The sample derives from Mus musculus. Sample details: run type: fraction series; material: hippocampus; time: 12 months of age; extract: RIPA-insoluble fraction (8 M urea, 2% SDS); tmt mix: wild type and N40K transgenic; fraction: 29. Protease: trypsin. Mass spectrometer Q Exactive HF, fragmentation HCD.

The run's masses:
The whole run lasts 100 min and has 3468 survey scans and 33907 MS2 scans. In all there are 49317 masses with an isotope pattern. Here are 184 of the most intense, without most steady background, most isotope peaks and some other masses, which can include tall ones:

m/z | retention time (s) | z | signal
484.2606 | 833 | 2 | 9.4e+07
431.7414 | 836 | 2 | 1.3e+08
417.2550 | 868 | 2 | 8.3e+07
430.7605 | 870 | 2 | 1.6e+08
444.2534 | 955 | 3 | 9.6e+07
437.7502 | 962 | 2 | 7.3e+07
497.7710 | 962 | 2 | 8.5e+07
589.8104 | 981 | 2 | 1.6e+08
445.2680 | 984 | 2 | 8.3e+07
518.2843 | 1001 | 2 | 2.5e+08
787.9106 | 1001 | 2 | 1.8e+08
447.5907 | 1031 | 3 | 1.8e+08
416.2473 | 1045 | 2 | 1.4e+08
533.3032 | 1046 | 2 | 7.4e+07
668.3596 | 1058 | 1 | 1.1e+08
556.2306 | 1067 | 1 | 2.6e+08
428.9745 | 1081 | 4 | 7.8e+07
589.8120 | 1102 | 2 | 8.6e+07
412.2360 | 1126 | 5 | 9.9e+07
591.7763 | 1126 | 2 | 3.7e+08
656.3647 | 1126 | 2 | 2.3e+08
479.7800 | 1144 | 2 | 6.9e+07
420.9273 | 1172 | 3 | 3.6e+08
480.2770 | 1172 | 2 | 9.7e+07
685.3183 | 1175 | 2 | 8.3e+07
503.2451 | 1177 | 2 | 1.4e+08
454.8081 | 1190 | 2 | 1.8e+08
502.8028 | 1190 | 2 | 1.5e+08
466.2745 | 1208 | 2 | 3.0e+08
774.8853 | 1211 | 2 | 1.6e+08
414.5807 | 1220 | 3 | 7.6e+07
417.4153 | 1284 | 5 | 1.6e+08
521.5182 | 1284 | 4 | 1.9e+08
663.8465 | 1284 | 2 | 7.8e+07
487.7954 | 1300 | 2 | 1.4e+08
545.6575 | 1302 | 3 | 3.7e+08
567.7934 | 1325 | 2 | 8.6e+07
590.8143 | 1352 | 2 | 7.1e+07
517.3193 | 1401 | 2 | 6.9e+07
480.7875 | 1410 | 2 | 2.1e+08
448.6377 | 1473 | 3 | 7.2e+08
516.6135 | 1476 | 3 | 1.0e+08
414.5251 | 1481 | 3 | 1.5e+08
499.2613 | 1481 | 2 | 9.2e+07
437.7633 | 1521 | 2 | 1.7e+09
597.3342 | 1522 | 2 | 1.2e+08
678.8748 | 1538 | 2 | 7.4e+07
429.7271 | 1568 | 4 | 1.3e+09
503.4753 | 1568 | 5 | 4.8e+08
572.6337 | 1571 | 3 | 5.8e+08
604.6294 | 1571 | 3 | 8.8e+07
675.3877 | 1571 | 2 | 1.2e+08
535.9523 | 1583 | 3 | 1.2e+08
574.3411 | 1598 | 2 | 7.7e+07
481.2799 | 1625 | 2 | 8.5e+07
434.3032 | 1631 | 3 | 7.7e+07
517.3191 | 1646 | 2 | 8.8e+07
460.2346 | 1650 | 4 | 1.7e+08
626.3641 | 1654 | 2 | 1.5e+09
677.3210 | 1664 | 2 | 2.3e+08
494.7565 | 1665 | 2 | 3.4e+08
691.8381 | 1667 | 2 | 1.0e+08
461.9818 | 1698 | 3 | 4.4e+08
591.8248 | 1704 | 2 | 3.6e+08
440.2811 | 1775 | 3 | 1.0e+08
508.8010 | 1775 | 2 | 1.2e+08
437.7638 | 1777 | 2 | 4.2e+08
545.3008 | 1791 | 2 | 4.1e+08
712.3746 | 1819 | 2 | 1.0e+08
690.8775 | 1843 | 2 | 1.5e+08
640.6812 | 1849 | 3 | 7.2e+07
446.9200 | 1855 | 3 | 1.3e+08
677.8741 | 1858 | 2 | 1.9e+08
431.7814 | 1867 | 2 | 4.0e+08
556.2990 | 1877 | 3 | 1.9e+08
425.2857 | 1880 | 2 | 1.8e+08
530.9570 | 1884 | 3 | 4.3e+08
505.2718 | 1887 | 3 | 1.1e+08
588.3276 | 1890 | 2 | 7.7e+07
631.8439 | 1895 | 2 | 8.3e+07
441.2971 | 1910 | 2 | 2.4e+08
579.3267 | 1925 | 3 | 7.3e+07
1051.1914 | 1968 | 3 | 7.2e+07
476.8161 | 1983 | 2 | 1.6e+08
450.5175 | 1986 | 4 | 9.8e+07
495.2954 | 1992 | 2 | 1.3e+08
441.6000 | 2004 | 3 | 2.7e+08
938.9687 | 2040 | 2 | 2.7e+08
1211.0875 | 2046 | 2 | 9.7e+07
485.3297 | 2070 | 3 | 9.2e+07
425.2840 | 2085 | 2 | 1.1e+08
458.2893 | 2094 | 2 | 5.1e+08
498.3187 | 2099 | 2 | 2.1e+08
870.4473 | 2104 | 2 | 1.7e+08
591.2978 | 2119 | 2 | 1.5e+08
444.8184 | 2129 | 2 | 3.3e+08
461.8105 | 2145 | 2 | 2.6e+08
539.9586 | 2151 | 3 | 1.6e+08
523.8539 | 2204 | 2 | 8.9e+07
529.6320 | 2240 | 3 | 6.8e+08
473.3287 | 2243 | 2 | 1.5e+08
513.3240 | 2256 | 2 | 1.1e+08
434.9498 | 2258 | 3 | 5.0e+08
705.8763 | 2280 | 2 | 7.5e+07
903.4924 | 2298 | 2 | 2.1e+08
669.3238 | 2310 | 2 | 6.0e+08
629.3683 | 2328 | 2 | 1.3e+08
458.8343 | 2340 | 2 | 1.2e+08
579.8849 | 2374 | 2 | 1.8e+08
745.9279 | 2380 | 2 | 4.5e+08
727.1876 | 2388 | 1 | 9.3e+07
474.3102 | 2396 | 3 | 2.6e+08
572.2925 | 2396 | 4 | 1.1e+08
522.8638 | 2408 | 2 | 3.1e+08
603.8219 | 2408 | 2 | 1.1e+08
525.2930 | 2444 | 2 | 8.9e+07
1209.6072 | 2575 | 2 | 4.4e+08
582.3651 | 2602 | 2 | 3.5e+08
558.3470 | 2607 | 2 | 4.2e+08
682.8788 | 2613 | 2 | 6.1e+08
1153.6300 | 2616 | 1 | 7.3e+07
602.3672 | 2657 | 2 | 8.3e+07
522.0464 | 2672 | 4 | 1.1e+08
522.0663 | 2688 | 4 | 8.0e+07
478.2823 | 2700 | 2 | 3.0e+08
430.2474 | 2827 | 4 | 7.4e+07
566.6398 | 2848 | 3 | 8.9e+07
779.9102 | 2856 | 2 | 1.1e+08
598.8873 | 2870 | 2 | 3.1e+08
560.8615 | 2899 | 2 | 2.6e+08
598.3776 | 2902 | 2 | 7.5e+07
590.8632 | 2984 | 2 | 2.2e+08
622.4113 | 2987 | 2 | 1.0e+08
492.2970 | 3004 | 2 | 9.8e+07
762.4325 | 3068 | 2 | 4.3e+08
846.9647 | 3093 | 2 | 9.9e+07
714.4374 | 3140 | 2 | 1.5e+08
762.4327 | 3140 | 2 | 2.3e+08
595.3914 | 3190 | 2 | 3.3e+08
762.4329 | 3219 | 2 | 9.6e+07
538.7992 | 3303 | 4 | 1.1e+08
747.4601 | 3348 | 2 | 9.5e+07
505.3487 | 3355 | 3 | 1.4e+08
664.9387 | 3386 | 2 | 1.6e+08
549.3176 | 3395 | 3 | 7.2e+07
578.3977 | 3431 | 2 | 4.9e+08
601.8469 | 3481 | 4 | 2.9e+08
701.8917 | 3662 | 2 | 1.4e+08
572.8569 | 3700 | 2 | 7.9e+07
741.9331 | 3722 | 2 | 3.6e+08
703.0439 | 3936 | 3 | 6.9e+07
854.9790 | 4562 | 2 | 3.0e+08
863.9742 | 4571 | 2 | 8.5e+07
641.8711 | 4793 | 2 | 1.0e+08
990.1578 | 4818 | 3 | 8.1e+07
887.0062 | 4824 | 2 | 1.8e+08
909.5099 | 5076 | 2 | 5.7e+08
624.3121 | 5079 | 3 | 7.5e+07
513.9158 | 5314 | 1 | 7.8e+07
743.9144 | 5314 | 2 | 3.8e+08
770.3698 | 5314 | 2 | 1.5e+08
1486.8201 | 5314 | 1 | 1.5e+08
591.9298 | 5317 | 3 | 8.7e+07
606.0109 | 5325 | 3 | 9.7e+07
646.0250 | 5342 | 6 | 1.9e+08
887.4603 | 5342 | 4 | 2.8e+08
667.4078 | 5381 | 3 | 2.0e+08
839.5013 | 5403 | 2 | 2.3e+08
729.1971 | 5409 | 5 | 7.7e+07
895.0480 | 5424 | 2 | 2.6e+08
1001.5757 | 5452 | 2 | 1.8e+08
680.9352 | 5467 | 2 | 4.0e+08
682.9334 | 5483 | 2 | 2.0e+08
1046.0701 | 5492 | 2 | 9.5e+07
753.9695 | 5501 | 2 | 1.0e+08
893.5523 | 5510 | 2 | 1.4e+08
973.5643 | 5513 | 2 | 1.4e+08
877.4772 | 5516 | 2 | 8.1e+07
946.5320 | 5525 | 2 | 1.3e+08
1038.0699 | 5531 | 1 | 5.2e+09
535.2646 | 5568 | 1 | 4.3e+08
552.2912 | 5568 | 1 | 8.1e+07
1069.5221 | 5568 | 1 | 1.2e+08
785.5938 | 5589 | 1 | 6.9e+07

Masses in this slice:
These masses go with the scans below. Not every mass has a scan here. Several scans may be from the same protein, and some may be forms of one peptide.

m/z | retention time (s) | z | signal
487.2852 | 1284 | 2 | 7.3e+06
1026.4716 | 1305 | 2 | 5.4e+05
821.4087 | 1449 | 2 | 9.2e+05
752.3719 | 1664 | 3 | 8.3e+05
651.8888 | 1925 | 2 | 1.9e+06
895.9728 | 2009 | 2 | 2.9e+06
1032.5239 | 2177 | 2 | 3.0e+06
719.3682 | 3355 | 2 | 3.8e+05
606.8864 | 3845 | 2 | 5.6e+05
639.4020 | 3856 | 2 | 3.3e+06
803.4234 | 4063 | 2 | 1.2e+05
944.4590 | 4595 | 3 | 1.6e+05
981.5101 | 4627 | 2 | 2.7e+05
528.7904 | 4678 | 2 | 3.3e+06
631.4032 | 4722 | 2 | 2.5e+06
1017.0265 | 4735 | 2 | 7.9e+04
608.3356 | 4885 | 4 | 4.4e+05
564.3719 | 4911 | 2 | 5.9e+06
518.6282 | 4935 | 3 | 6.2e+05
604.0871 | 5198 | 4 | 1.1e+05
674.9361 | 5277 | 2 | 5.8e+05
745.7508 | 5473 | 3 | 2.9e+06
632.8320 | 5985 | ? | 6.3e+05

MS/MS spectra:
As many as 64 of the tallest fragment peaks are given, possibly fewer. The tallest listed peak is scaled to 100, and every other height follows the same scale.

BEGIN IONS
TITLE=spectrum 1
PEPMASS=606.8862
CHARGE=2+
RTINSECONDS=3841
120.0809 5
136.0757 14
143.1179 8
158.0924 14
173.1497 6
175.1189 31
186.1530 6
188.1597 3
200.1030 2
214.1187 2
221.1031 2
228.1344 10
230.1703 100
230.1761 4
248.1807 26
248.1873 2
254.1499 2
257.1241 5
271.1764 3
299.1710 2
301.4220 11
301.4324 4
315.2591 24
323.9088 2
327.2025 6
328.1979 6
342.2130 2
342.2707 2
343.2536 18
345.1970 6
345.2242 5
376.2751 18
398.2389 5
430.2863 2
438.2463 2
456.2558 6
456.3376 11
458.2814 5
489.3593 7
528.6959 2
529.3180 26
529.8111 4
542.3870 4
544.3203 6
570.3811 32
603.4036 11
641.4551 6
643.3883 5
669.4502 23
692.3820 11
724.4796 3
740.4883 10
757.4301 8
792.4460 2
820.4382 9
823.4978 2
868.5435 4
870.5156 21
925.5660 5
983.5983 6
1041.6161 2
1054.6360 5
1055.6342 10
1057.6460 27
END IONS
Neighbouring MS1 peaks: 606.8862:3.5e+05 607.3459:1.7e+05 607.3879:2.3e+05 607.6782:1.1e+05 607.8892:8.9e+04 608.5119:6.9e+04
Annotation:
y1 175.1189
y3 345.2242
y5 544.3203
y6 643.3883
y7 757.4301
y8 870.5156
b1 343.2536
b2 456.3376
b3 570.3811
b4 669.4502
b5 740.4883
b6 868.5435
b7 925.5660
y1-NH3 158.0924
y2-NH3 271.1764
y3-NH3 328.1979
y4-NH3 456.2558
a1 315.2591
a3 542.3870
a4 641.4551
AQG internal 257.1241
VAQ internal 299.1710
LNV internal 327.2025
LNVA internal 398.2389
intact tag 230.1703
Best match: [TMT6plex]-ILNVAQGIR
Certainty: near certain, 99%
Source protein: Collagen alpha-1(XVIII) chain (Col18a1, P39061)
Probably mixed in: [TMT6plex]-DIAYQLM[Oxidation]HNIK[TMT6plex], charge 3, m/z 607.34; its peaks: y1 376.2751, b2 458.2814, y2 489.3593, b3 529.3180, y3 603.4036, b4 692.3820, b5 820.4382

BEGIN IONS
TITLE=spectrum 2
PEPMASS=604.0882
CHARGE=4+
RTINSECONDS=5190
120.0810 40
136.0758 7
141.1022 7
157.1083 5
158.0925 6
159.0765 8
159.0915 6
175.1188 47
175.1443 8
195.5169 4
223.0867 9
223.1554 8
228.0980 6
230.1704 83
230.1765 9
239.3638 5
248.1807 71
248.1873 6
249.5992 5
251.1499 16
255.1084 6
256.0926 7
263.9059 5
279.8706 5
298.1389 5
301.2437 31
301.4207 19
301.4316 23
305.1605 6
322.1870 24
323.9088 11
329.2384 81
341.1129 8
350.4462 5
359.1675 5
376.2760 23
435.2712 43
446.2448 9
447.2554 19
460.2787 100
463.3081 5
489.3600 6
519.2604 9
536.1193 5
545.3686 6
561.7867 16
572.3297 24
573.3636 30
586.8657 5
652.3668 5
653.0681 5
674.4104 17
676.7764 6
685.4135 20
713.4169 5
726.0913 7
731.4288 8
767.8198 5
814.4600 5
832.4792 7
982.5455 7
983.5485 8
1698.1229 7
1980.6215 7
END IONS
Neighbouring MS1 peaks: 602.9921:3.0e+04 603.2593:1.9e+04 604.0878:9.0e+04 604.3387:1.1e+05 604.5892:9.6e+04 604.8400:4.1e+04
Annotation:
y1 175.1188
y2 322.1870
y3 435.2712
y4 572.3297
y5 685.4135
y6 814.4600
y8 982.5455
b1 329.2384
b2 460.2787
b3 573.3636
b4 674.4104
b5 731.4288
b6 832.4792
b10^2 652.3668
y1-H2O 157.1083
y1-NH3 158.0925
y2-NH3 305.1605
b5-H2O 713.4169
a1 301.2437
a3 545.3686
TG internal 159.0765
LH-CO internal 223.1554
LH internal 251.1499
PAE internal 298.1389
SDR internal 359.1675
imm(F) 120.0810
intact tag 230.1704
y8 isotope 983.5485
Best match: [TMT6plex]-VMLTGTLSDRQPAELHLFR
Certainty: near certain, 99%
Source protein: 85/88 kDa calcium-independent phospholipase A2 (Pla2g6, P97819)

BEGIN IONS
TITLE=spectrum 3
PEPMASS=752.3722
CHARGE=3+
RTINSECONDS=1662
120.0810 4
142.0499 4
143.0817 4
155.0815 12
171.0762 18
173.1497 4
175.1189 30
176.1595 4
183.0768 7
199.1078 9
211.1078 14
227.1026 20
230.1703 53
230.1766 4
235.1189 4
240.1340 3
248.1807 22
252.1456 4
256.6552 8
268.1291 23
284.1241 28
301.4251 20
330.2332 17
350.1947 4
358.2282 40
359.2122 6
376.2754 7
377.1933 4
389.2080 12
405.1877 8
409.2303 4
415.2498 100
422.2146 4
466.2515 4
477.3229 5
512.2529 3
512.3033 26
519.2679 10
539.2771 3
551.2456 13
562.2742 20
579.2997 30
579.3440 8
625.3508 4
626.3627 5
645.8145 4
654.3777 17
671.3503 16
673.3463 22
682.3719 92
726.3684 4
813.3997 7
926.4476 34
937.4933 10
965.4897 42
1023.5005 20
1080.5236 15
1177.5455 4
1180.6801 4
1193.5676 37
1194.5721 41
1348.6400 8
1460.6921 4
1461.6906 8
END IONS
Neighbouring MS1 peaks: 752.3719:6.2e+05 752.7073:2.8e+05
Annotation:
y1 175.1189
y3 409.2303
y4 466.2515
y5 579.2997
y6 726.3684
y7 813.3997
y8 926.4476
y9 1023.5005
y9^2 512.2529
y10 1080.5236
y11 1193.5676
y12^2 645.8145
y14 1460.6921
b1 358.2282
b2 415.2498
b3 512.3033
b4 625.3508
b5 682.3719
b8 965.4897
y5-NH3 562.2742
a1 330.2332
a5 654.3777
a8 937.4933
P[Oxidation]G-CO internal 143.0817
GP internal 155.0815
P[Oxidation]G internal 171.0762
P[Oxidation]P[Oxidation]-CO internal 199.1078
PP[Oxidation] internal 211.1078
P[Oxidation]P[Oxidation] internal 227.1026
PH internal 235.1189
GPP[Oxidation] internal 268.1291
P[Oxidation]GP[Oxidation] internal 284.1241
P[Oxidation]GPH internal 405.1877
PP[Oxidation]GP[Oxidation]P[Oxidation]G internal 551.2456
imm(F) 120.0810
intact tag 230.1703
y11 isotope 1194.5721
Best match: [TMT6plex]-QGPP[Oxidation]GP[Oxidation]P[Oxidation]GPP[Oxidation]GPP[Oxidation]SFP[Oxidation]GPHR
Certainty: likely, 75%
Source protein: Collagen alpha-1(XVIII) chain (Col18a1, P39061), if the peptide is right

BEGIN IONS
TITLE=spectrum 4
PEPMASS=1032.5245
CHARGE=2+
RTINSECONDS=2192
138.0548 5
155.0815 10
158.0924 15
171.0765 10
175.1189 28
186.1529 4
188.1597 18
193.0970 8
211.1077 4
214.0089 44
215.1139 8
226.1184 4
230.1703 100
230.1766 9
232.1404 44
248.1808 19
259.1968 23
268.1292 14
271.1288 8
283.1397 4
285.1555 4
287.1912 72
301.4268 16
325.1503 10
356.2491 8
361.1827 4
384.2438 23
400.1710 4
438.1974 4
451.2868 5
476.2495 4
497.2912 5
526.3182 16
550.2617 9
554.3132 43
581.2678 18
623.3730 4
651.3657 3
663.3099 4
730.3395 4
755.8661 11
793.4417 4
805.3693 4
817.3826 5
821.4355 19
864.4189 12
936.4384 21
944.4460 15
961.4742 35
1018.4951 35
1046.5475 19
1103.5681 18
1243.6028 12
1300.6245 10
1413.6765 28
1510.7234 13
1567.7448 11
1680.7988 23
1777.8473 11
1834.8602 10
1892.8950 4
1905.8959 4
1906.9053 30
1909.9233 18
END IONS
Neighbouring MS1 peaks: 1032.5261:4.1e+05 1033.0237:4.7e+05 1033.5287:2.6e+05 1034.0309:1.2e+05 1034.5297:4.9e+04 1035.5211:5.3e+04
Annotation:
y1 175.1189
y2 232.1404
y3 361.1827
y5 581.2678
y8 864.4189
y9 961.4742
y10 1018.4951
y12 1243.6028
y13 1300.6245
y14 1413.6765
y15 1510.7234
y15^2 755.8661
y16 1567.7448
y17 1680.7988
y18 1777.8473
b1 287.1912
b2 384.2438
b3 497.2912
b4 554.3132
b5 651.3657
b7 821.4355
b9 1046.5475
b10 1103.5681
y1-NH3 158.0924
y2-NH3 215.1139
y9-NH3 944.4460
a1 259.1968
a2 356.2491
a4 526.3182
a5 623.3730
a7 793.4417
GP internal 155.0815
P[Oxidation]G internal 171.0765
PP[Oxidation] internal 211.1077
PQ internal 226.1184
PP[Oxidation]G internal 268.1292
GPQ internal 283.1397
GPP[Oxidation]G internal 325.1503
P[Oxidation]GPP[Oxidation]G internal 438.1974
PP[Oxidation]GPQG internal 550.2617
intact tag 230.1703
Best match: [TMT6plex]-GPP[Oxidation]GPP[Oxidation]GPQGPP[Oxidation]GIGYEGR
Certainty: likely, 75%
Source protein: Collagen alpha-1(XVIII) chain (Col18a1, P39061), if the peptide is right

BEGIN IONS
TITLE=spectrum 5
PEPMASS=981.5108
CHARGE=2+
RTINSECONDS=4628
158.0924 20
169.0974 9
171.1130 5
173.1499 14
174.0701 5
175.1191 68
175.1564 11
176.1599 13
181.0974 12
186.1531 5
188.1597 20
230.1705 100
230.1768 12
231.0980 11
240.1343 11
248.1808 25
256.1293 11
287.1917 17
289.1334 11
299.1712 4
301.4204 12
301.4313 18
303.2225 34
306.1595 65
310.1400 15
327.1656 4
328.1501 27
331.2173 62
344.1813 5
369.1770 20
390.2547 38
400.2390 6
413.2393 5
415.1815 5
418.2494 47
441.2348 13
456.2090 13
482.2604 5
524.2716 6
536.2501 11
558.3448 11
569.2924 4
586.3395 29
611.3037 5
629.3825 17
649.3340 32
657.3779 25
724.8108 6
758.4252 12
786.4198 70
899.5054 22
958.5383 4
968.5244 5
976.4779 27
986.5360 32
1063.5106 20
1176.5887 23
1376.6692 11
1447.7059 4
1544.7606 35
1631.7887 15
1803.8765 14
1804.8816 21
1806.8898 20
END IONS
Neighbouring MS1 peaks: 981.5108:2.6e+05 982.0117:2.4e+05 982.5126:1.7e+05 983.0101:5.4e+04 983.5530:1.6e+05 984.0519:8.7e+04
Annotation:
y1 175.1191
y2 306.1595
y4 536.2501
y5 649.3340
y8 976.4779
y9 1063.5106
y10 1176.5887
y12 1376.6692
y13 1447.7059
y14 1544.7606
y15 1631.7887
b1 331.2173
b2 418.2494
b4 586.3395
b5 657.3779
b6 786.4198
b7 899.5054
b8 986.5360
y1-NH3 158.0924
y2-NH3 289.1334
b2-H2O 400.2390
b8-H2O 968.5244
a1 303.2225
a2 390.2547
a4 558.3448
a5 629.3825
a6 758.4252
a8 958.5383
PA internal 169.0974
TE internal 231.0980
PAA internal 240.1343
SPA internal 256.1293
PTE-H2O internal 310.1400
SPAA internal 327.1656
PTE internal 328.1501
TEL internal 344.1813
PAAE internal 369.1770
SPTE internal 415.1815
PTEL internal 441.2348
PAAEL internal 482.2604
PAAELS internal 569.2924
intact tag 230.1705
Best match: [TMT6plex]-TSPAAELSPTELTEMR
Certainty: near certain, 99%
Source protein: Large ribosomal subunit protein mL39 (Mrpl39, Q9JKF7)

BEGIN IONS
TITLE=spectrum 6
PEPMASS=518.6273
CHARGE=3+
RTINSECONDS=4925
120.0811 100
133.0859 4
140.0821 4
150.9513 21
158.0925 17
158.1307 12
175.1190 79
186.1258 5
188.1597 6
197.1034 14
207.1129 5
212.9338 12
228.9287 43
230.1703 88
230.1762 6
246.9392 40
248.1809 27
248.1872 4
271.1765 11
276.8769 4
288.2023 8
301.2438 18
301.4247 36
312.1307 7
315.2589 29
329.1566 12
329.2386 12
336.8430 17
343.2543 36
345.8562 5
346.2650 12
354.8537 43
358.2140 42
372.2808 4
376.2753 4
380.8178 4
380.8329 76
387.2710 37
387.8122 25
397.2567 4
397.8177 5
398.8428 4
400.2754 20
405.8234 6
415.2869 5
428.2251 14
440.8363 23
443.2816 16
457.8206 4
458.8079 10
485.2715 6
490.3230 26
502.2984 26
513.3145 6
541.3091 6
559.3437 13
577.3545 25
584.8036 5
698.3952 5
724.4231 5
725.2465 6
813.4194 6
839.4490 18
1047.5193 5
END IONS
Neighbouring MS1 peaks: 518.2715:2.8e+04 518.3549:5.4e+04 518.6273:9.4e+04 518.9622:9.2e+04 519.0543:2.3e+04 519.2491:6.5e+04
Annotation:
y1 175.1190
y2 288.2023
y3 387.2710
y4 502.2984
y6^2 358.2140
b1 343.2543
b2 490.3230
b3 577.3545
b4 724.4231
b5 839.4490
y1-NH3 158.0925
y2-NH3 271.1765
y4-NH3 485.2715
y6-NH3 698.3952
y7-NH3 813.4194
y9-NH3 1047.5193
b3-H2O 559.3437
a1 315.2589
DGR internal 329.1566
GRDV internal 428.2251
imm(F) 120.0811
intact tag 230.1703
Best match: [TMT6plex]-IFSFDGRDVLR
Certainty: near certain, 99%
Source protein: Collagen alpha-1(XVIII) chain (Col18a1, P39061)

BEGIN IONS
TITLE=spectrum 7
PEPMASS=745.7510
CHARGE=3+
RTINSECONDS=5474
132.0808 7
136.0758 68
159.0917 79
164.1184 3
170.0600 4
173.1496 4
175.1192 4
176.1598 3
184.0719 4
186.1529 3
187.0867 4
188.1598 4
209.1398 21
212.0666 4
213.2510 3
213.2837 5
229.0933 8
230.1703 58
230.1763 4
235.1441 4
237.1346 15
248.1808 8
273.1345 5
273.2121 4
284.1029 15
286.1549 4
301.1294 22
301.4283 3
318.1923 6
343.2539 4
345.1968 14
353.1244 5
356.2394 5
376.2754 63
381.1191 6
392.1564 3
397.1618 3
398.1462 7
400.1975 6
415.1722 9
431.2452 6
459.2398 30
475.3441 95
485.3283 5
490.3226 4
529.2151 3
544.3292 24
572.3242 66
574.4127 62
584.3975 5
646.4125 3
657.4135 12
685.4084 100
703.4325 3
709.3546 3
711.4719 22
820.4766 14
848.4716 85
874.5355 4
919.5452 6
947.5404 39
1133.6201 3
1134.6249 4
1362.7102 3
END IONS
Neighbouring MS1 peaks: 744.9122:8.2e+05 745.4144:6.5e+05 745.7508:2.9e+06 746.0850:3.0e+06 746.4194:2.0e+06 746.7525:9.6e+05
Annotation:
y1 376.2754
y2 475.3441
y3 574.4127
y4 711.4719
y4^2 356.2394
y5 874.5355
b1 345.1968
b2 459.2398
b3 572.3242
b4 685.4084
b5 848.4716
b6 947.5404
b7 1133.6201
a2 431.2452
a3 544.3292
a4 657.4135
a5 820.4766
a6 919.5452
HV-CO internal 209.1398
NN internal 229.0933
HV internal 237.1346
WN-CO internal 273.1345
VW internal 286.1549
WN internal 301.1294
NNY internal 392.1564
VWN internal 400.1975
WNN internal 415.1722
NNYH internal 529.2151
imm(Y) 136.0758
imm(W) 159.0917
intact tag 230.1703
b7 isotope 1134.6249
Best match: [TMT6plex]-DNLLYVWNNYHVVK[TMT6plex]
Certainty: near certain, 99%
Source protein: Adhesion G protein-coupled receptor L3 (Adgrl3, Q80TS3)

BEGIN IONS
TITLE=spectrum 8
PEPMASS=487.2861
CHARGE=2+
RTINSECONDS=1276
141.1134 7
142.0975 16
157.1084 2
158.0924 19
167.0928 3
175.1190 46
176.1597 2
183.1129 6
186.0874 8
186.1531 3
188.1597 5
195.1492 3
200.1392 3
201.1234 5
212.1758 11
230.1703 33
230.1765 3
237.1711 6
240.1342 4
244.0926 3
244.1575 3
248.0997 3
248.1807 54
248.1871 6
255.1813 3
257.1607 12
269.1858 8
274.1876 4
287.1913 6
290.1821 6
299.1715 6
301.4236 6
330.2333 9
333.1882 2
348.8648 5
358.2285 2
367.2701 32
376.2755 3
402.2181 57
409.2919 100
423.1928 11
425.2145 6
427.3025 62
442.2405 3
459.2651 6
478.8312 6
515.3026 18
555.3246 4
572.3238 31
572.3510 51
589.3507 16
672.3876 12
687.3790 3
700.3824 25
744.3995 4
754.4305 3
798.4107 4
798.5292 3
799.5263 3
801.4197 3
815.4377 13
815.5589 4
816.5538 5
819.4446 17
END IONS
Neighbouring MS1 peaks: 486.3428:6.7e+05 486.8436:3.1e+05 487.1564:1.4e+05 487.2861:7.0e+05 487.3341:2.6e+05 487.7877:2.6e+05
Annotation:
y1 175.1190
y2 274.1876
y4 459.2651
y5 572.3510
y6 687.3790
b1 287.1913
b2 402.2181
b3 515.3026
b4 572.3238
b5 700.3824
y1-H2O 157.1084
y1-NH3 158.0924
y2-NH3 257.1607
y4-NH3 442.2405
y5-NH3 555.3246
a5 672.3876
IGQ internal 299.1715
intact tag 230.1703
Best match: [TMT6plex]-GDIGQVR
Certainty: very likely, 95%
Source protein: Leucine-rich PPR motif-containing protein, mitochondrial (Lrpprc, Q6PB66)

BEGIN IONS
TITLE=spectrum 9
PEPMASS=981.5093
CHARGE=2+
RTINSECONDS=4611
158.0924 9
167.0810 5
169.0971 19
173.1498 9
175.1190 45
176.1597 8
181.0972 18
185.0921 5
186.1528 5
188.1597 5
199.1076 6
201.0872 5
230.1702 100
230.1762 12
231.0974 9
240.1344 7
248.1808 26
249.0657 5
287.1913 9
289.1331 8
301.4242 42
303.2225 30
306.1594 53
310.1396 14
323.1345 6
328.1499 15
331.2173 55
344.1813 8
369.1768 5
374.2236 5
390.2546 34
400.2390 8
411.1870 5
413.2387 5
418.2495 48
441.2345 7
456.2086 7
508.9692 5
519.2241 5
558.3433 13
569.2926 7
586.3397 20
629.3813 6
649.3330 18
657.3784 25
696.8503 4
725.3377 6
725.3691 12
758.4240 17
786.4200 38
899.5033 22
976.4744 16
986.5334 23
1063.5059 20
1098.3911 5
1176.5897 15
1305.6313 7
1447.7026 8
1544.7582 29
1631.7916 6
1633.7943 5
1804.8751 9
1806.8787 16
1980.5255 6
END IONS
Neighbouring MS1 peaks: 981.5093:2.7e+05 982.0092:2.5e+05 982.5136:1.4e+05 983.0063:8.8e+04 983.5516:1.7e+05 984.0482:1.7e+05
Same precursor as scan 5 and at about the same time. Recurring here: that scan's y2, y5, y8, y9, y10, y13, y14 and y15.
Annotation:
y1 175.1190
y2 306.1594
y5 649.3330
y8 976.4744
y9 1063.5059
y10 1176.5897
y11 1305.6313
y13 1447.7026
y14 1544.7582
y15 1631.7916
b1 331.2173
b2 418.2495
b4 586.3397
b5 657.3784
b6 786.4200
b7 899.5033
b8 986.5334
y1-NH3 158.0924
y2-NH3 289.1331
y4-NH3 519.2241
b2-H2O 400.2390
a1 303.2225
a2 390.2546
a4 558.3433
a5 629.3813
a6 758.4240
SP-H2O internal 167.0810
PA internal 169.0971
PT-H2O internal 181.0972
SP internal 185.0921
PT internal 199.1076
AE internal 201.0872
TE internal 231.0974
PAA internal 240.1344
PTE-H2O internal 310.1396
PTE internal 328.1499
TEL internal 344.1813
PAAE internal 369.1768
PTEL internal 441.2345
PAAELS internal 569.2926
intact tag 230.1702
Best match: [TMT6plex]-TSPAAELSPTELTEMR
Certainty: near certain, 99%
Source protein: Large ribosomal subunit protein mL39 (Mrpl39, Q9JKF7)

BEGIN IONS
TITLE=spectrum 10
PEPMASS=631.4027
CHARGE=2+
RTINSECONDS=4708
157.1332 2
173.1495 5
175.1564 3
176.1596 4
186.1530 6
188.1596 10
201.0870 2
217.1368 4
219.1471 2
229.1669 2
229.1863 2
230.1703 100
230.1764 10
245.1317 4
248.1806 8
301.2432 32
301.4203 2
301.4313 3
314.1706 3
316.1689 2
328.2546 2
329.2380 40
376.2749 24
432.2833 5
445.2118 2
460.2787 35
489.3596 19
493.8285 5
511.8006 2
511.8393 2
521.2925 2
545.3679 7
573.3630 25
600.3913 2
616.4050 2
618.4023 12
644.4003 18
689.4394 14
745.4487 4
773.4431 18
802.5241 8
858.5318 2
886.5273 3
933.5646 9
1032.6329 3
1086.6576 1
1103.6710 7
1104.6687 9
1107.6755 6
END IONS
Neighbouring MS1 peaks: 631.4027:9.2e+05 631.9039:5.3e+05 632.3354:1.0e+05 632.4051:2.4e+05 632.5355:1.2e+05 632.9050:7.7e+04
Annotation:
y1 376.2749
y2 489.3596
y3 618.4023
y4 689.4394
y5 802.5241
y6 933.5646
b1 329.2380
b2 460.2787
b3 573.3630
b4 644.4003
b5 773.4431
b6 886.5273
y3-H2O 600.3913
a1 301.2432
a2 432.2833
a3 545.3679
a4 616.4050
a5 745.4487
a6 858.5318
AE internal 201.0870
ML-CO internal 217.1368
ML internal 245.1317
LAE internal 314.1706
MLA internal 316.1689
MLAE internal 445.2118
intact tag 230.1703
Best match: [TMT6plex]-VMLAELK[TMT6plex]
Certainty: near certain, 99%
Source protein: Protein kinase C epsilon type (Prkce, P16054)

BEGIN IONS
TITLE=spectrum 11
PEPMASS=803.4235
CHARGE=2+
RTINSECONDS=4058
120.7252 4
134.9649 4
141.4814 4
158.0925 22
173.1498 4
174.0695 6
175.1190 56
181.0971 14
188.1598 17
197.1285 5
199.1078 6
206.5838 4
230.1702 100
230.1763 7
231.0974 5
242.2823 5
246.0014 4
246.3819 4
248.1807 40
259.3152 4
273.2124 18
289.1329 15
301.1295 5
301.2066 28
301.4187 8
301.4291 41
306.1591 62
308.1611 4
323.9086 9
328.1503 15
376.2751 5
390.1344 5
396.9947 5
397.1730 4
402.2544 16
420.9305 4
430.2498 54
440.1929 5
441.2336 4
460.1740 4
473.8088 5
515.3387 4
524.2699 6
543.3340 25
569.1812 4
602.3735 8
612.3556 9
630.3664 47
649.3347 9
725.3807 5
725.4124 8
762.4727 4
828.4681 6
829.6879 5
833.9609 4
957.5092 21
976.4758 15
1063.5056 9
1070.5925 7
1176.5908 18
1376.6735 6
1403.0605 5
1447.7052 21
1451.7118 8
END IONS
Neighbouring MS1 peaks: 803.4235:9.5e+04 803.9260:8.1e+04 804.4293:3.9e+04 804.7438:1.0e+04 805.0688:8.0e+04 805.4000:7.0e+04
Against scan 9, this peptide measures about 356.17 Da lighter. The peaks in common include scan 9's y1, y2, y5, y8, y9 and y10. Shifted by that mass: scan 9's b5 to 301.2066 (b1 here), b6 to 430.2498 (b2 here), b7 to 543.3340 (b3 here), b8 to 630.3664 (b4 here).
Annotation:
y1 175.1190
y2 306.1591
y5 649.3347
y8 976.4758
y9 1063.5056
y10 1176.5908
b1 301.2066
b2 430.2498
b3 543.3340
b4 630.3664
b6 828.4681
b7 957.5092
b8 1070.5925
y1-NH3 158.0925
y2-NH3 289.1329
b4-H2O 612.3556
a1 273.2124
a2 402.2544
a3 515.3387
a4 602.3735
PT-H2O internal 181.0971
PT internal 199.1078
TE internal 231.0974
PTE internal 328.1503
PTEL internal 441.2336
intact tag 230.1702
Best match: [TMT6plex]-AELSPTELTEMR
Certainty: near certain, 99%
Source protein: Large ribosomal subunit protein mL39 (Mrpl39, Q9JKF7)

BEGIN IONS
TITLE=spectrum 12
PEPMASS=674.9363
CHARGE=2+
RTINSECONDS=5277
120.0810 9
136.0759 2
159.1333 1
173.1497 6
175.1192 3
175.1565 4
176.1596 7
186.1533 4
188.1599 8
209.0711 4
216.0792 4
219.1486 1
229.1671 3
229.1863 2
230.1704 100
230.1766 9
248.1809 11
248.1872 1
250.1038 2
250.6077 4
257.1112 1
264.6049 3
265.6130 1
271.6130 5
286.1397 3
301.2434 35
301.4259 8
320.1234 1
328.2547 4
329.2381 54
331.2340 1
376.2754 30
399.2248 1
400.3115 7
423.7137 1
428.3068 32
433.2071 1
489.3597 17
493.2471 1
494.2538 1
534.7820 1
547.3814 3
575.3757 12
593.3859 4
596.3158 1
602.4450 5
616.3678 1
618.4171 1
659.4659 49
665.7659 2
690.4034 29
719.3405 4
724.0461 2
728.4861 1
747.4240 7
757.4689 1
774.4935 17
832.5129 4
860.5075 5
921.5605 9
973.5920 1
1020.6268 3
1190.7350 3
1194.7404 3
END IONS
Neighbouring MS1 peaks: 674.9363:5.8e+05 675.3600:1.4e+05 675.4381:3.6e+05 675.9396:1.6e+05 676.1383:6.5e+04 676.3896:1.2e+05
Annotation:
y1 376.2754
y2 489.3597
y3 602.4450
y4 659.4659
y5 774.4935
y6 921.5605
y7 1020.6268
b1 329.2381
b2 428.3068
b3 575.3757
b4 690.4034
b5 747.4240
b6 860.5075
b7 973.5920
y5-NH3 757.4689
a1 301.2434
a2 400.3115
a3 547.3814
a6 832.5129
N[Deamidated]GL internal 286.1397
FN[Deamidated]G internal 320.1234
N[Deamidated]GLL internal 399.2248
FN[Deamidated]GL internal 433.2071
imm(F) 120.0810
intact tag 230.1704
Best match: [TMT6plex]-VVFN[Deamidated]GLLK[TMT6plex]
Certainty: near certain, 99%
Source protein: Protein kinase C epsilon type (Prkce, P16054)

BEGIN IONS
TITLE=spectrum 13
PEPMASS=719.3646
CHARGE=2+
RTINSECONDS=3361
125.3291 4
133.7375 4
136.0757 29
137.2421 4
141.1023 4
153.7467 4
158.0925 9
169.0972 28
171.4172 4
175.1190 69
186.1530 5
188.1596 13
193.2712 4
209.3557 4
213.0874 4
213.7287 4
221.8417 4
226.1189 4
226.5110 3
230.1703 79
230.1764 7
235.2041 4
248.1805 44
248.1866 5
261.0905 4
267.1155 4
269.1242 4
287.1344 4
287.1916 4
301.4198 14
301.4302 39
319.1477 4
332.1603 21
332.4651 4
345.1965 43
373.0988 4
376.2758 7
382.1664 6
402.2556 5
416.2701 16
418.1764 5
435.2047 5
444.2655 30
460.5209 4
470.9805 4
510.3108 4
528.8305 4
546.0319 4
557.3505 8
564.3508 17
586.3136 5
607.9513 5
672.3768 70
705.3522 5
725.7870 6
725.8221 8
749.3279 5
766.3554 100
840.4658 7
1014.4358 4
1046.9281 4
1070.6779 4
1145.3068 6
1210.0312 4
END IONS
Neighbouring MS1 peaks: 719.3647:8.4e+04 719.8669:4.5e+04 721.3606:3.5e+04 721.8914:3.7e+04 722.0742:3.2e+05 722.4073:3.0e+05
Annotation:
y1 175.1190
y3 435.2047
y6 766.3554
b1 345.1965
b2 444.2655
b3 557.3505
b4 672.3768
b6 840.4658
y1-NH3 158.0925
y2-NH3 287.1344
y3-NH3 418.1764
y6-NH3 749.3279
a2 416.2701
PA-CO internal 141.1023
PA internal 169.0972
DP internal 213.0874
ME internal 261.0905
PAY internal 332.1603
imm(Y) 136.0757
intact tag 230.1703
Best match: [TMT6plex]-DVLDPAYMER
Certainty: near certain, 99%
Source protein: Nondiscriminating glutamyl-tRNA synthetase EARS2, mitochondrial (Ears2, Q9CXJ1)

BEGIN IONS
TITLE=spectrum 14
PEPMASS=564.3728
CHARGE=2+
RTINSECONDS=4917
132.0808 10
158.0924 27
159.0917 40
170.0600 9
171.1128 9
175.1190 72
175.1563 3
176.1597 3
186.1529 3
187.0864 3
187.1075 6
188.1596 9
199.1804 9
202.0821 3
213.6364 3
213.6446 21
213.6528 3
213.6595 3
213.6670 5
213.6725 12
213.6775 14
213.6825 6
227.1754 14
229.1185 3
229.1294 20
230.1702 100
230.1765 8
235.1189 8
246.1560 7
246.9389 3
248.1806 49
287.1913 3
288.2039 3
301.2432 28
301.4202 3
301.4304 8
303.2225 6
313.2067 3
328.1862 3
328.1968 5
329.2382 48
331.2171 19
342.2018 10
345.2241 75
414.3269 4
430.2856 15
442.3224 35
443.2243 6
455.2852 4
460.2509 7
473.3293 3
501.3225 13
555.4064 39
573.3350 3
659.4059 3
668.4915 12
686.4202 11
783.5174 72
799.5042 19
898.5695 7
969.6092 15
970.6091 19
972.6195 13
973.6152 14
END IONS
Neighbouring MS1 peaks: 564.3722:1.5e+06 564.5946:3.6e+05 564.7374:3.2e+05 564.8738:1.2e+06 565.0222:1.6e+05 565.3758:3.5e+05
Annotation:
y1 175.1190
y2 246.1560
y3 345.2241
y4 460.2509
y5 573.3350
y6 686.4202
y7 799.5042
b1 329.2382
b2 442.3224
b3 555.4064
b4 668.4915
b5 783.5174
y1-NH3 158.0924
y2-NH3 229.1294
y3-NH3 328.1968
y4-NH3 443.2243
a1 301.2432
a2 414.3269
VA internal 171.1128
IL-CO internal 199.1804
IL internal 227.1754
LD internal 229.1185
LDV internal 328.1862
LLD internal 342.2018
ILLD internal 455.2852
intact tag 230.1702
Best match: [TMT6plex]-VILLDVAR
Certainty: near certain, 99%
Source protein: Rab3 GTPase-activating protein non-catalytic subunit (Rab3gap2, Q8BMG7)

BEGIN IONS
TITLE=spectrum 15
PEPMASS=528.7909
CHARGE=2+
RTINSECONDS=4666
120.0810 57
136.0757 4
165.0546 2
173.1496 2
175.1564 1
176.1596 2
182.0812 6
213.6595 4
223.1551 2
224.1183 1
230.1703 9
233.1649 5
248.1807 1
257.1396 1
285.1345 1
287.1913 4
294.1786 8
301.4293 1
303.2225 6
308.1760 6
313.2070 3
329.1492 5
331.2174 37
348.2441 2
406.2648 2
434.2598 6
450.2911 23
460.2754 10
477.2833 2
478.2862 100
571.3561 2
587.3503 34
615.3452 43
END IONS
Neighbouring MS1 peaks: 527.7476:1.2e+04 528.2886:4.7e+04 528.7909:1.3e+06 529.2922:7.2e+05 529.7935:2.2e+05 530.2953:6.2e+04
Annotation: none made
Best match: none found

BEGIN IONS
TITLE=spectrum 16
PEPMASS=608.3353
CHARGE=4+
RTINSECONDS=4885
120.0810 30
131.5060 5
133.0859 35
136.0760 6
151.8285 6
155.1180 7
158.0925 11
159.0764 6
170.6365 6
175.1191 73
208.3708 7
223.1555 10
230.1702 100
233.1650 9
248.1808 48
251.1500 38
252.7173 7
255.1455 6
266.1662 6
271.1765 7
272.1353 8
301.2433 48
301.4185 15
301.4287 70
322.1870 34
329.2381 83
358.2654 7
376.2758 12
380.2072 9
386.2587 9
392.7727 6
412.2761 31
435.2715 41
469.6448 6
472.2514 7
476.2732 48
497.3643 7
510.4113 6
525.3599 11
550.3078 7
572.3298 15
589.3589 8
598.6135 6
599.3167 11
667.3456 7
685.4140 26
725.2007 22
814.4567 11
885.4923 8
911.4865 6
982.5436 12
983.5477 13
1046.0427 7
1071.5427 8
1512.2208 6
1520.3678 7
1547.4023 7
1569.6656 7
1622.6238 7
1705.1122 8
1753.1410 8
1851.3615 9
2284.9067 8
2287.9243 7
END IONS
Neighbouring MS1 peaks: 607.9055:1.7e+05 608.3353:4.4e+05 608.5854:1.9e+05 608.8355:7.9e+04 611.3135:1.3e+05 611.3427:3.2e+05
Annotation:
y1 175.1191
y2 322.1870
y3 435.2715
y4 572.3298
y5 685.4140
y6 814.4567
y7 885.4923
y8 982.5436
b1 329.2381
b2 476.2732
b3 589.3589
y1-NH3 158.0925
b2-CH4SO 412.2761
b3-CH4SO 525.3599
a1 301.2433
TG internal 159.0764
LH-CO internal 223.1555
LH internal 251.1500
DR internal 272.1353
LSDR internal 472.2514
imm(F) 120.0810
intact tag 230.1702
y8 isotope 983.5477
Best match: [TMT6plex]-VM[Oxidation]LTGTLSDRQPAELHLFR selected as M+1
Certainty: near certain, 98%
Source protein: 85/88 kDa calcium-independent phospholipase A2 (Pla2g6, P97819)

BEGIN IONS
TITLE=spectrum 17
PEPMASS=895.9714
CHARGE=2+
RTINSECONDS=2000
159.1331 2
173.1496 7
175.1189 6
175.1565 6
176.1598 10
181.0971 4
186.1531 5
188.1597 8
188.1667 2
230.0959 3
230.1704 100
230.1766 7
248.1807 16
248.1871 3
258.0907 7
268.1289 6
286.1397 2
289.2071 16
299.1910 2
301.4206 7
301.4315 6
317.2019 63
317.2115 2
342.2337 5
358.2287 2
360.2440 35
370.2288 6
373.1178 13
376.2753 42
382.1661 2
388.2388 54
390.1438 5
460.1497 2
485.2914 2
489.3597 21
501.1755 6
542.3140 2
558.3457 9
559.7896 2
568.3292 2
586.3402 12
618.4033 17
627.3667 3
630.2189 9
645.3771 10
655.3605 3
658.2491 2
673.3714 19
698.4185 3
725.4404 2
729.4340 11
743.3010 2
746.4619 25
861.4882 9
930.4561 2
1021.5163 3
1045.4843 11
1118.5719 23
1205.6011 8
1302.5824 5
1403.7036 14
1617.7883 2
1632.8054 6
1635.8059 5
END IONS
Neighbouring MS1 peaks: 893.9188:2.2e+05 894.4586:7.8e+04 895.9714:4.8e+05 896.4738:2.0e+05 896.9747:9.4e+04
Annotation:
y1 376.2753
y2 489.3597
y3 618.4033
y4 746.4619
y5 861.4882
y6 1021.5163
y7 1118.5719
y7^2 559.7896
y8 1205.6011
y10 1403.7036
b1 317.2019
b2 388.2388
b3 485.2914
b4 586.3402
b5 673.3714
b7 930.4561
b8 1045.4843
b10 1302.5824
y4-NH3 729.4340
b2-H2O 370.2288
b4-H2O 568.3292
b5-H2O 655.3605
a1 289.2071
a2 360.2440
a4 558.3457
a5 645.3771
PC[Carbamidomethyl]-CO internal 230.0959
PC[Carbamidomethyl] internal 258.0907
PTS-H2O internal 268.1289
PTS internal 286.1397
PC[Carbamidomethyl]D internal 373.1178
SPC[Carbamidomethyl]D internal 460.1497
PC[Carbamidomethyl]DQ internal 501.1755
PC[Carbamidomethyl]DQE internal 630.2189
PTSPC[Carbamidomethyl]D internal 658.2491
PC[Carbamidomethyl]DQEL internal 743.3010
intact tag 230.1704
Best match: [TMT6plex]-SAPTSPC[Carbamidomethyl]DQELK[TMT6plex]
Certainty: near certain, 99%
Source protein: Protein kinase C epsilon type (Prkce, P16054)

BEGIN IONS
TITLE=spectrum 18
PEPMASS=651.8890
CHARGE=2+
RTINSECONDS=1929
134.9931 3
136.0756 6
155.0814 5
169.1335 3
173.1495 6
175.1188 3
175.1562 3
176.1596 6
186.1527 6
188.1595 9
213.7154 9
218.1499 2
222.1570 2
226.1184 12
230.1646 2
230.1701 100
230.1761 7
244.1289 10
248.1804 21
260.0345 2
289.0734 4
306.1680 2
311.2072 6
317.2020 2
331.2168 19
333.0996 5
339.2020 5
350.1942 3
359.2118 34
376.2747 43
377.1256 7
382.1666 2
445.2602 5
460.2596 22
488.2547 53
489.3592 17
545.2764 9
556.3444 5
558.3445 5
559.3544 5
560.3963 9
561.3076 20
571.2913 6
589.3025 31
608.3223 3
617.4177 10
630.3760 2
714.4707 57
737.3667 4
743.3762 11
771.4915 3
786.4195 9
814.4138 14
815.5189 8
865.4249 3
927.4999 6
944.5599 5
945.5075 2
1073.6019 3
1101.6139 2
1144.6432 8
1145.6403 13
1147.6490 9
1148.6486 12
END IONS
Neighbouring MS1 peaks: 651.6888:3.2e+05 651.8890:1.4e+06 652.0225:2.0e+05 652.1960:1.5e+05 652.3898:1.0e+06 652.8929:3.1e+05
Annotation:
y1 376.2747
y2 489.3592
y3 560.3963
y4 617.4177
y5 714.4707
y6 815.5189
y7 944.5599
b1 359.2118
b2 488.2547
b3 589.3025
b5 743.3762
b6 814.4138
b7 927.4999
b3-H2O 571.2913
a1 331.2168
a2 460.2596
a3 561.3076
a6 786.4195
PG internal 155.0814
PGA internal 226.1184
PGAL internal 339.2020
intact tag 230.1701
Best match: [TMT6plex]-EETPGALK[TMT6plex]
Certainty: near certain, 99%
Source protein: Rab3 GTPase-activating protein non-catalytic subunit (Rab3gap2, Q8BMG7)

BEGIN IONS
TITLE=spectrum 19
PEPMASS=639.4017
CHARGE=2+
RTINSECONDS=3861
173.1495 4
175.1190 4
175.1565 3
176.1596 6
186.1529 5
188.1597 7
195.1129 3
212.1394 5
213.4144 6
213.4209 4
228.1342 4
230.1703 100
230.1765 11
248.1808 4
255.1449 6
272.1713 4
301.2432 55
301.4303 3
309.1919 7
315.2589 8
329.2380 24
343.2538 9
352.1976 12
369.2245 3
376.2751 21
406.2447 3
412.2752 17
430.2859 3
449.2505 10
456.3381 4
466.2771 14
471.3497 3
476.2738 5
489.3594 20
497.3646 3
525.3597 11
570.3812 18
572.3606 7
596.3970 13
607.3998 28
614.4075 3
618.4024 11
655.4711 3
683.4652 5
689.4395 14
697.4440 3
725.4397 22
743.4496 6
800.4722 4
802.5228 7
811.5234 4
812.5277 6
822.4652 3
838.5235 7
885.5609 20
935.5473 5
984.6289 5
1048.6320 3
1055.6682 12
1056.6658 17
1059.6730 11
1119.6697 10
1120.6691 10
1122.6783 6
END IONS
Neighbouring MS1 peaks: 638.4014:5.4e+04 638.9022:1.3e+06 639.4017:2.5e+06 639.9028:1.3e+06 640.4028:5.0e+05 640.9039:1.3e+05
Against scan 10, this peptide measures about 16.00 Da heavier. Recurring here: that scan's b1, y1, y2, y3, y4 and y5. Moved by the same mass: scan 10's b2 to 476.2738.
Annotation:
y1 376.2751
y2 489.3594
y3 618.4024
y4 689.4395
y5 802.5228
b1 329.2380
b2 476.2738
y2-H2O 471.3497
y6-CH4SO 885.5609
y6-H2O^2 466.2771
b2-CH4SO 412.2752
b3-CH4SO 525.3597
b4-CH4SO 596.3970
b5-CH4SO 725.4397
b6-CH4SO 838.5235
a1 301.2432
parent-CH4SO^2 607.3998
intact tag 230.1703
Best match: [TMT6plex]-VM[Oxidation]LAELK[TMT6plex]
Certainty: very likely, 95%
Source protein: Protein kinase C epsilon type (Prkce, P16054)
Probably mixed in: [TMT6plex]-LLNIQPPPR, charge 2, m/z 638.90; its peaks: y1 175.1190, y2 272.1713, y3 369.2245, b2 456.3381, b3 570.3812, b4 683.4652, b5 811.5234

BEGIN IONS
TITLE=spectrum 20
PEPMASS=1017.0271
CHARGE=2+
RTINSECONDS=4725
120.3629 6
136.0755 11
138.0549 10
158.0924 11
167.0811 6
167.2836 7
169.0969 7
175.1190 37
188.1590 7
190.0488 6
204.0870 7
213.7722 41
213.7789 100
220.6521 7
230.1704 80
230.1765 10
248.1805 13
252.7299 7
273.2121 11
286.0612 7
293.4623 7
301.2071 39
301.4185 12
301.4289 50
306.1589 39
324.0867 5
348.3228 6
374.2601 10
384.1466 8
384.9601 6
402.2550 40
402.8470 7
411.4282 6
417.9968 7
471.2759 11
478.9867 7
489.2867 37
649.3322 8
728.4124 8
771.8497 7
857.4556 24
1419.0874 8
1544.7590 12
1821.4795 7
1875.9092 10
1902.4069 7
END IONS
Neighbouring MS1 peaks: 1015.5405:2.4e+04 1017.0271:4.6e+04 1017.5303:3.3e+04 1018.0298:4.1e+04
Against scan 5, this peptide measures about 71.03 Da heavier. Shared peaks include that scan's y1, y2, y5 and y14. Moved by the same mass: that scan's b1 to 402.2550 (b2 here), b2 to 489.2867 (b3 here), b5 to 728.4124 (b6 here), b6 to 857.4556 (b7 here).
Annotation:
y1 175.1190
y2 306.1589
y5 649.3322
y14 1544.7590
b1 301.2071
b2 402.2550
b3 489.2867
b6 728.4124
b7 857.4556
y1-NH3 158.0924
b3-H2O 471.2759
a1 273.2121
a2 374.2601
intact tag 230.1704
Best match: [TMT6plex]-ATSPAAELSPTELTEMR
Certainty: near certain, 99%
Source protein: Large ribosomal subunit protein mL39 (Mrpl39, Q9JKF7)

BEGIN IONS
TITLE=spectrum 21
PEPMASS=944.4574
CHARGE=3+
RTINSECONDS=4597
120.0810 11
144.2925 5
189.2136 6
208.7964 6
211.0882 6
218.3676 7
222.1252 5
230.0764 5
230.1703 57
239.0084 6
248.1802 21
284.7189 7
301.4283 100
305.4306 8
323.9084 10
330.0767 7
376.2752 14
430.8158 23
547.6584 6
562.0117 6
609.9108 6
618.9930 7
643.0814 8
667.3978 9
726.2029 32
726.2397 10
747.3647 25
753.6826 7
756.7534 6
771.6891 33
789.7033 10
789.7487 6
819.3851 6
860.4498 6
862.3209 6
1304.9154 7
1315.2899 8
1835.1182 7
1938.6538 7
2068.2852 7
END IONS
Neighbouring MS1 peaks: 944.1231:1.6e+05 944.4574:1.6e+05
Annotation: none made
Best match: unassigned

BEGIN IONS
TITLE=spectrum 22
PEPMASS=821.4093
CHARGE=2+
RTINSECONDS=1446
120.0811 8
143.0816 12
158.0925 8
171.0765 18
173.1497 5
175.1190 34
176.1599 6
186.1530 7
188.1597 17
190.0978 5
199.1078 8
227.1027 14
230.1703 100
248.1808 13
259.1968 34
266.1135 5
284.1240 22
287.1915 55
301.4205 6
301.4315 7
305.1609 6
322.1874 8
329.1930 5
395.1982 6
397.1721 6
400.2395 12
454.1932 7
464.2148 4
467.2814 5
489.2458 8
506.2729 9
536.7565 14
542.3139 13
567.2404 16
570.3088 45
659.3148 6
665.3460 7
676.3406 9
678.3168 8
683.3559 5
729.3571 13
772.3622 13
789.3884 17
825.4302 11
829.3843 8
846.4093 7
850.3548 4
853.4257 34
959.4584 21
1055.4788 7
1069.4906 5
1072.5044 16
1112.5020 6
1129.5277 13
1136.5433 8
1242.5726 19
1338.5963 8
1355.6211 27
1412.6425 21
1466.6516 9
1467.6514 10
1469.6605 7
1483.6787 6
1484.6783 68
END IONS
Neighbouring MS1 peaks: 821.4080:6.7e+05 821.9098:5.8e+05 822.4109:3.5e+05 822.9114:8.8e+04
Annotation:
y1 175.1190
y2 322.1874
y4 506.2729
y6 676.3406
y7 789.3884
y7^2 395.1982
y8 846.4093
y9 959.4584
y10 1072.5044
y10^2 536.7565
y11 1129.5277
y12 1242.5726
y13 1355.6211
y13^2 678.3168
b1 287.1915
b2 400.2395
b4 570.3088
b5 683.3559
b7 853.4257
b10 1136.5433
y1-NH3 158.0925
y2-NH3 305.1609
y4-NH3 489.2458
y6-NH3 659.3148
y7-NH3 772.3622
y8-NH3 829.3843
y10-NH3 1055.4788
y11-NH3 1112.5020
y13-NH3 1338.5963
b5-H2O 665.3460
a1 259.1968
a4 542.3139
a7 825.4302
P[Oxidation]G-CO internal 143.0816
P[Oxidation]G internal 171.0765
P[Oxidation]P[Oxidation]-CO internal 199.1078
P[Oxidation]P[Oxidation] internal 227.1027
P[Oxidation]P[Oxidation]G internal 284.1240
P[Oxidation]P[Oxidation]GP[Oxidation] internal 397.1721
P[Oxidation]GP[Oxidation]P[Oxidation]G internal 454.1932
P[Oxidation]P[Oxidation]GP[Oxidation]P[Oxidation]G internal 567.2404
imm(F) 120.0811
intact tag 230.1703
Best match: [TMT6plex]-GP[Oxidation]P[Oxidation]GP[Oxidation]P[Oxidation]GP[Oxidation]P[Oxidation]GPSFR
Certainty: likely, 75%
Source protein: Collagen alpha-1(XVIII) chain (Col18a1, P39061), if the peptide is right

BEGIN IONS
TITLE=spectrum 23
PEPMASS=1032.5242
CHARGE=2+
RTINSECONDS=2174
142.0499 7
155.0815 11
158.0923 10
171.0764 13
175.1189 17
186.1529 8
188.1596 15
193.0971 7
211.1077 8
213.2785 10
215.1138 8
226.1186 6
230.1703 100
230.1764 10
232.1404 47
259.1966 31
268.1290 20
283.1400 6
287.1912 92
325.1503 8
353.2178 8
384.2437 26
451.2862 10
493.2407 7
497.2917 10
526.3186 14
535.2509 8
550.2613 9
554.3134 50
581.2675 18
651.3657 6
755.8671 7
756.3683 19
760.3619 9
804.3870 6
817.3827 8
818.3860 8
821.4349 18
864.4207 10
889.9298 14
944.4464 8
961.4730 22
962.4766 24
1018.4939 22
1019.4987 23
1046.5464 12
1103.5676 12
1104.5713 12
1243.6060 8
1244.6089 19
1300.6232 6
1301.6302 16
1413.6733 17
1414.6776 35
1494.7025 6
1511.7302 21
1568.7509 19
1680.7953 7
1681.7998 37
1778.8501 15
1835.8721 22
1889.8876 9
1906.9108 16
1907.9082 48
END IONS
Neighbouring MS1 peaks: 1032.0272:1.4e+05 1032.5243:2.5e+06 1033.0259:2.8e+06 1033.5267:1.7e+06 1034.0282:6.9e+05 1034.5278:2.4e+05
Annotation:
y1 175.1189
y2 232.1404
y5 581.2675
y8 864.4207
y9 961.4730
y10 1018.4939
y12 1243.6060
y13 1300.6232
y14 1413.6733
y15^2 755.8671
y17 1680.7953
b1 287.1912
b2 384.2437
b3 497.2917
b4 554.3134
b5 651.3657
b7 821.4349
b9 1046.5464
b10 1103.5676
y1-NH3 158.0923
y2-NH3 215.1138
y9-NH3 944.4464
a1 259.1966
a4 526.3186
GP internal 155.0815
P[Oxidation]G internal 171.0764
PP[Oxidation] internal 211.1077
PQ internal 226.1186
PP[Oxidation]G internal 268.1290
GPQ internal 283.1400
GPP[Oxidation]G internal 325.1503
PP[Oxidation]GPQ internal 493.2407
PP[Oxidation]GPP[Oxidation]G internal 535.2509
PP[Oxidation]GPQG internal 550.2613
intact tag 230.1703
y9 isotope 962.4766
y10 isotope 1019.4987
b10 isotope 1104.5713
Best match: [TMT6plex]-GPP[Oxidation]GPP[Oxidation]GPQGPP[Oxidation]GIGYEGR
Certainty: likely, 75%
Source protein: Collagen alpha-1(XVIII) chain (Col18a1, P39061), if the peptide is right

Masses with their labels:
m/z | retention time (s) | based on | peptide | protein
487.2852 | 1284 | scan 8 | [TMT6plex]-GDIGQVR | Lrpprc
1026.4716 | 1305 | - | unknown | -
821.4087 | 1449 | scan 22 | [TMT6plex]-GP[Oxidation]P[Oxidation]GP[Oxidation]P[Oxidation]GP[Oxidation]P[Oxidation]GPSFR (uncertain) | Col18a1, if the peptide is right
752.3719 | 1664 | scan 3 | [TMT6plex]-QGPP[Oxidation]GP[Oxidation]P[Oxidation]GPP[Oxidation]GPP[Oxidation]SFP[Oxidation]GPHR (uncertain) | Col18a1, if the peptide is right
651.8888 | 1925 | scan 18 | [TMT6plex]-EETPGALK[TMT6plex] | Rab3gap2
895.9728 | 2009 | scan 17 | [TMT6plex]-SAPTSPC[Carbamidomethyl]DQELK[TMT6plex] | Prkce
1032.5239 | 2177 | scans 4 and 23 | [TMT6plex]-GPP[Oxidation]GPP[Oxidation]GPQGPP[Oxidation]GIGYEGR (uncertain) | Col18a1, if the peptide is right
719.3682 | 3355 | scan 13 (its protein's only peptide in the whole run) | [TMT6plex]-DVLDPAYMER | Ears2 (rests on one peptide)
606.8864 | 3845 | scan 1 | [TMT6plex]-ILNVAQGIR | Col18a1
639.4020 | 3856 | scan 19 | [TMT6plex]-VM[Oxidation]LAELK[TMT6plex] | Prkce
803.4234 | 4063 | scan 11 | [TMT6plex]-AELSPTELTEMR | Mrpl39
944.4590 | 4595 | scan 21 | unknown | -
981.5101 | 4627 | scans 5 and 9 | [TMT6plex]-TSPAAELSPTELTEMR | Mrpl39
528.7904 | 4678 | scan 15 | unknown | -
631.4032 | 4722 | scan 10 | [TMT6plex]-VMLAELK[TMT6plex] | Prkce
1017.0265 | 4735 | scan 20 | [TMT6plex]-ATSPAAELSPTELTEMR | Mrpl39
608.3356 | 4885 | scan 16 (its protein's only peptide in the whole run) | [TMT6plex]-VM[Oxidation]LTGTLSDRQPAELHLFR selected as M+1 | Pla2g6 (rests on one peptide)
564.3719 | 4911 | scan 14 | [TMT6plex]-VILLDVAR | Rab3gap2
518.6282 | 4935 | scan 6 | [TMT6plex]-IFSFDGRDVLR | Col18a1
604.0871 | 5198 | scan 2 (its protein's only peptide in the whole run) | [TMT6plex]-VMLTGTLSDRQPAELHLFR | Pla2g6 (rests on one peptide)
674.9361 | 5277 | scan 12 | [TMT6plex]-VVFN[Deamidated]GLLK[TMT6plex] | Prkce
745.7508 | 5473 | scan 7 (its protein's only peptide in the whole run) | [TMT6plex]-DNLLYVWNNYHVVK[TMT6plex] | Adgrl3 (rests on one peptide)
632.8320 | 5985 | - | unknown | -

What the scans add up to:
- Scans 1 and 6: 2 peptides of Collagen alpha-1(XVIII) chain (Col18a1, P39061). These scans cover residues 138-146 and 1690-1700 of its 1774 residues. Scans 3, 4, 22 and 23 may belong here too.
- Scans 5, 9, 11 and 20: 3 peptides of Large ribosomal subunit protein mL39 (Mrpl39, Q9JKF7). These scans cover residues 25-41 of its 336 residues.
- Scans 10, 12, 17 and 19: 3 peptides of Protein kinase C epsilon type (Prkce, P16054). These scans cover residues 2-9, 346-357 and 422-428 of its 737 residues.
- Scans 14 and 18: 2 peptides of Rab3 GTPase-activating protein non-catalytic subunit (Rab3gap2, Q8BMG7). These scans cover residues 27-34 and 406-413 of its 1366 residues.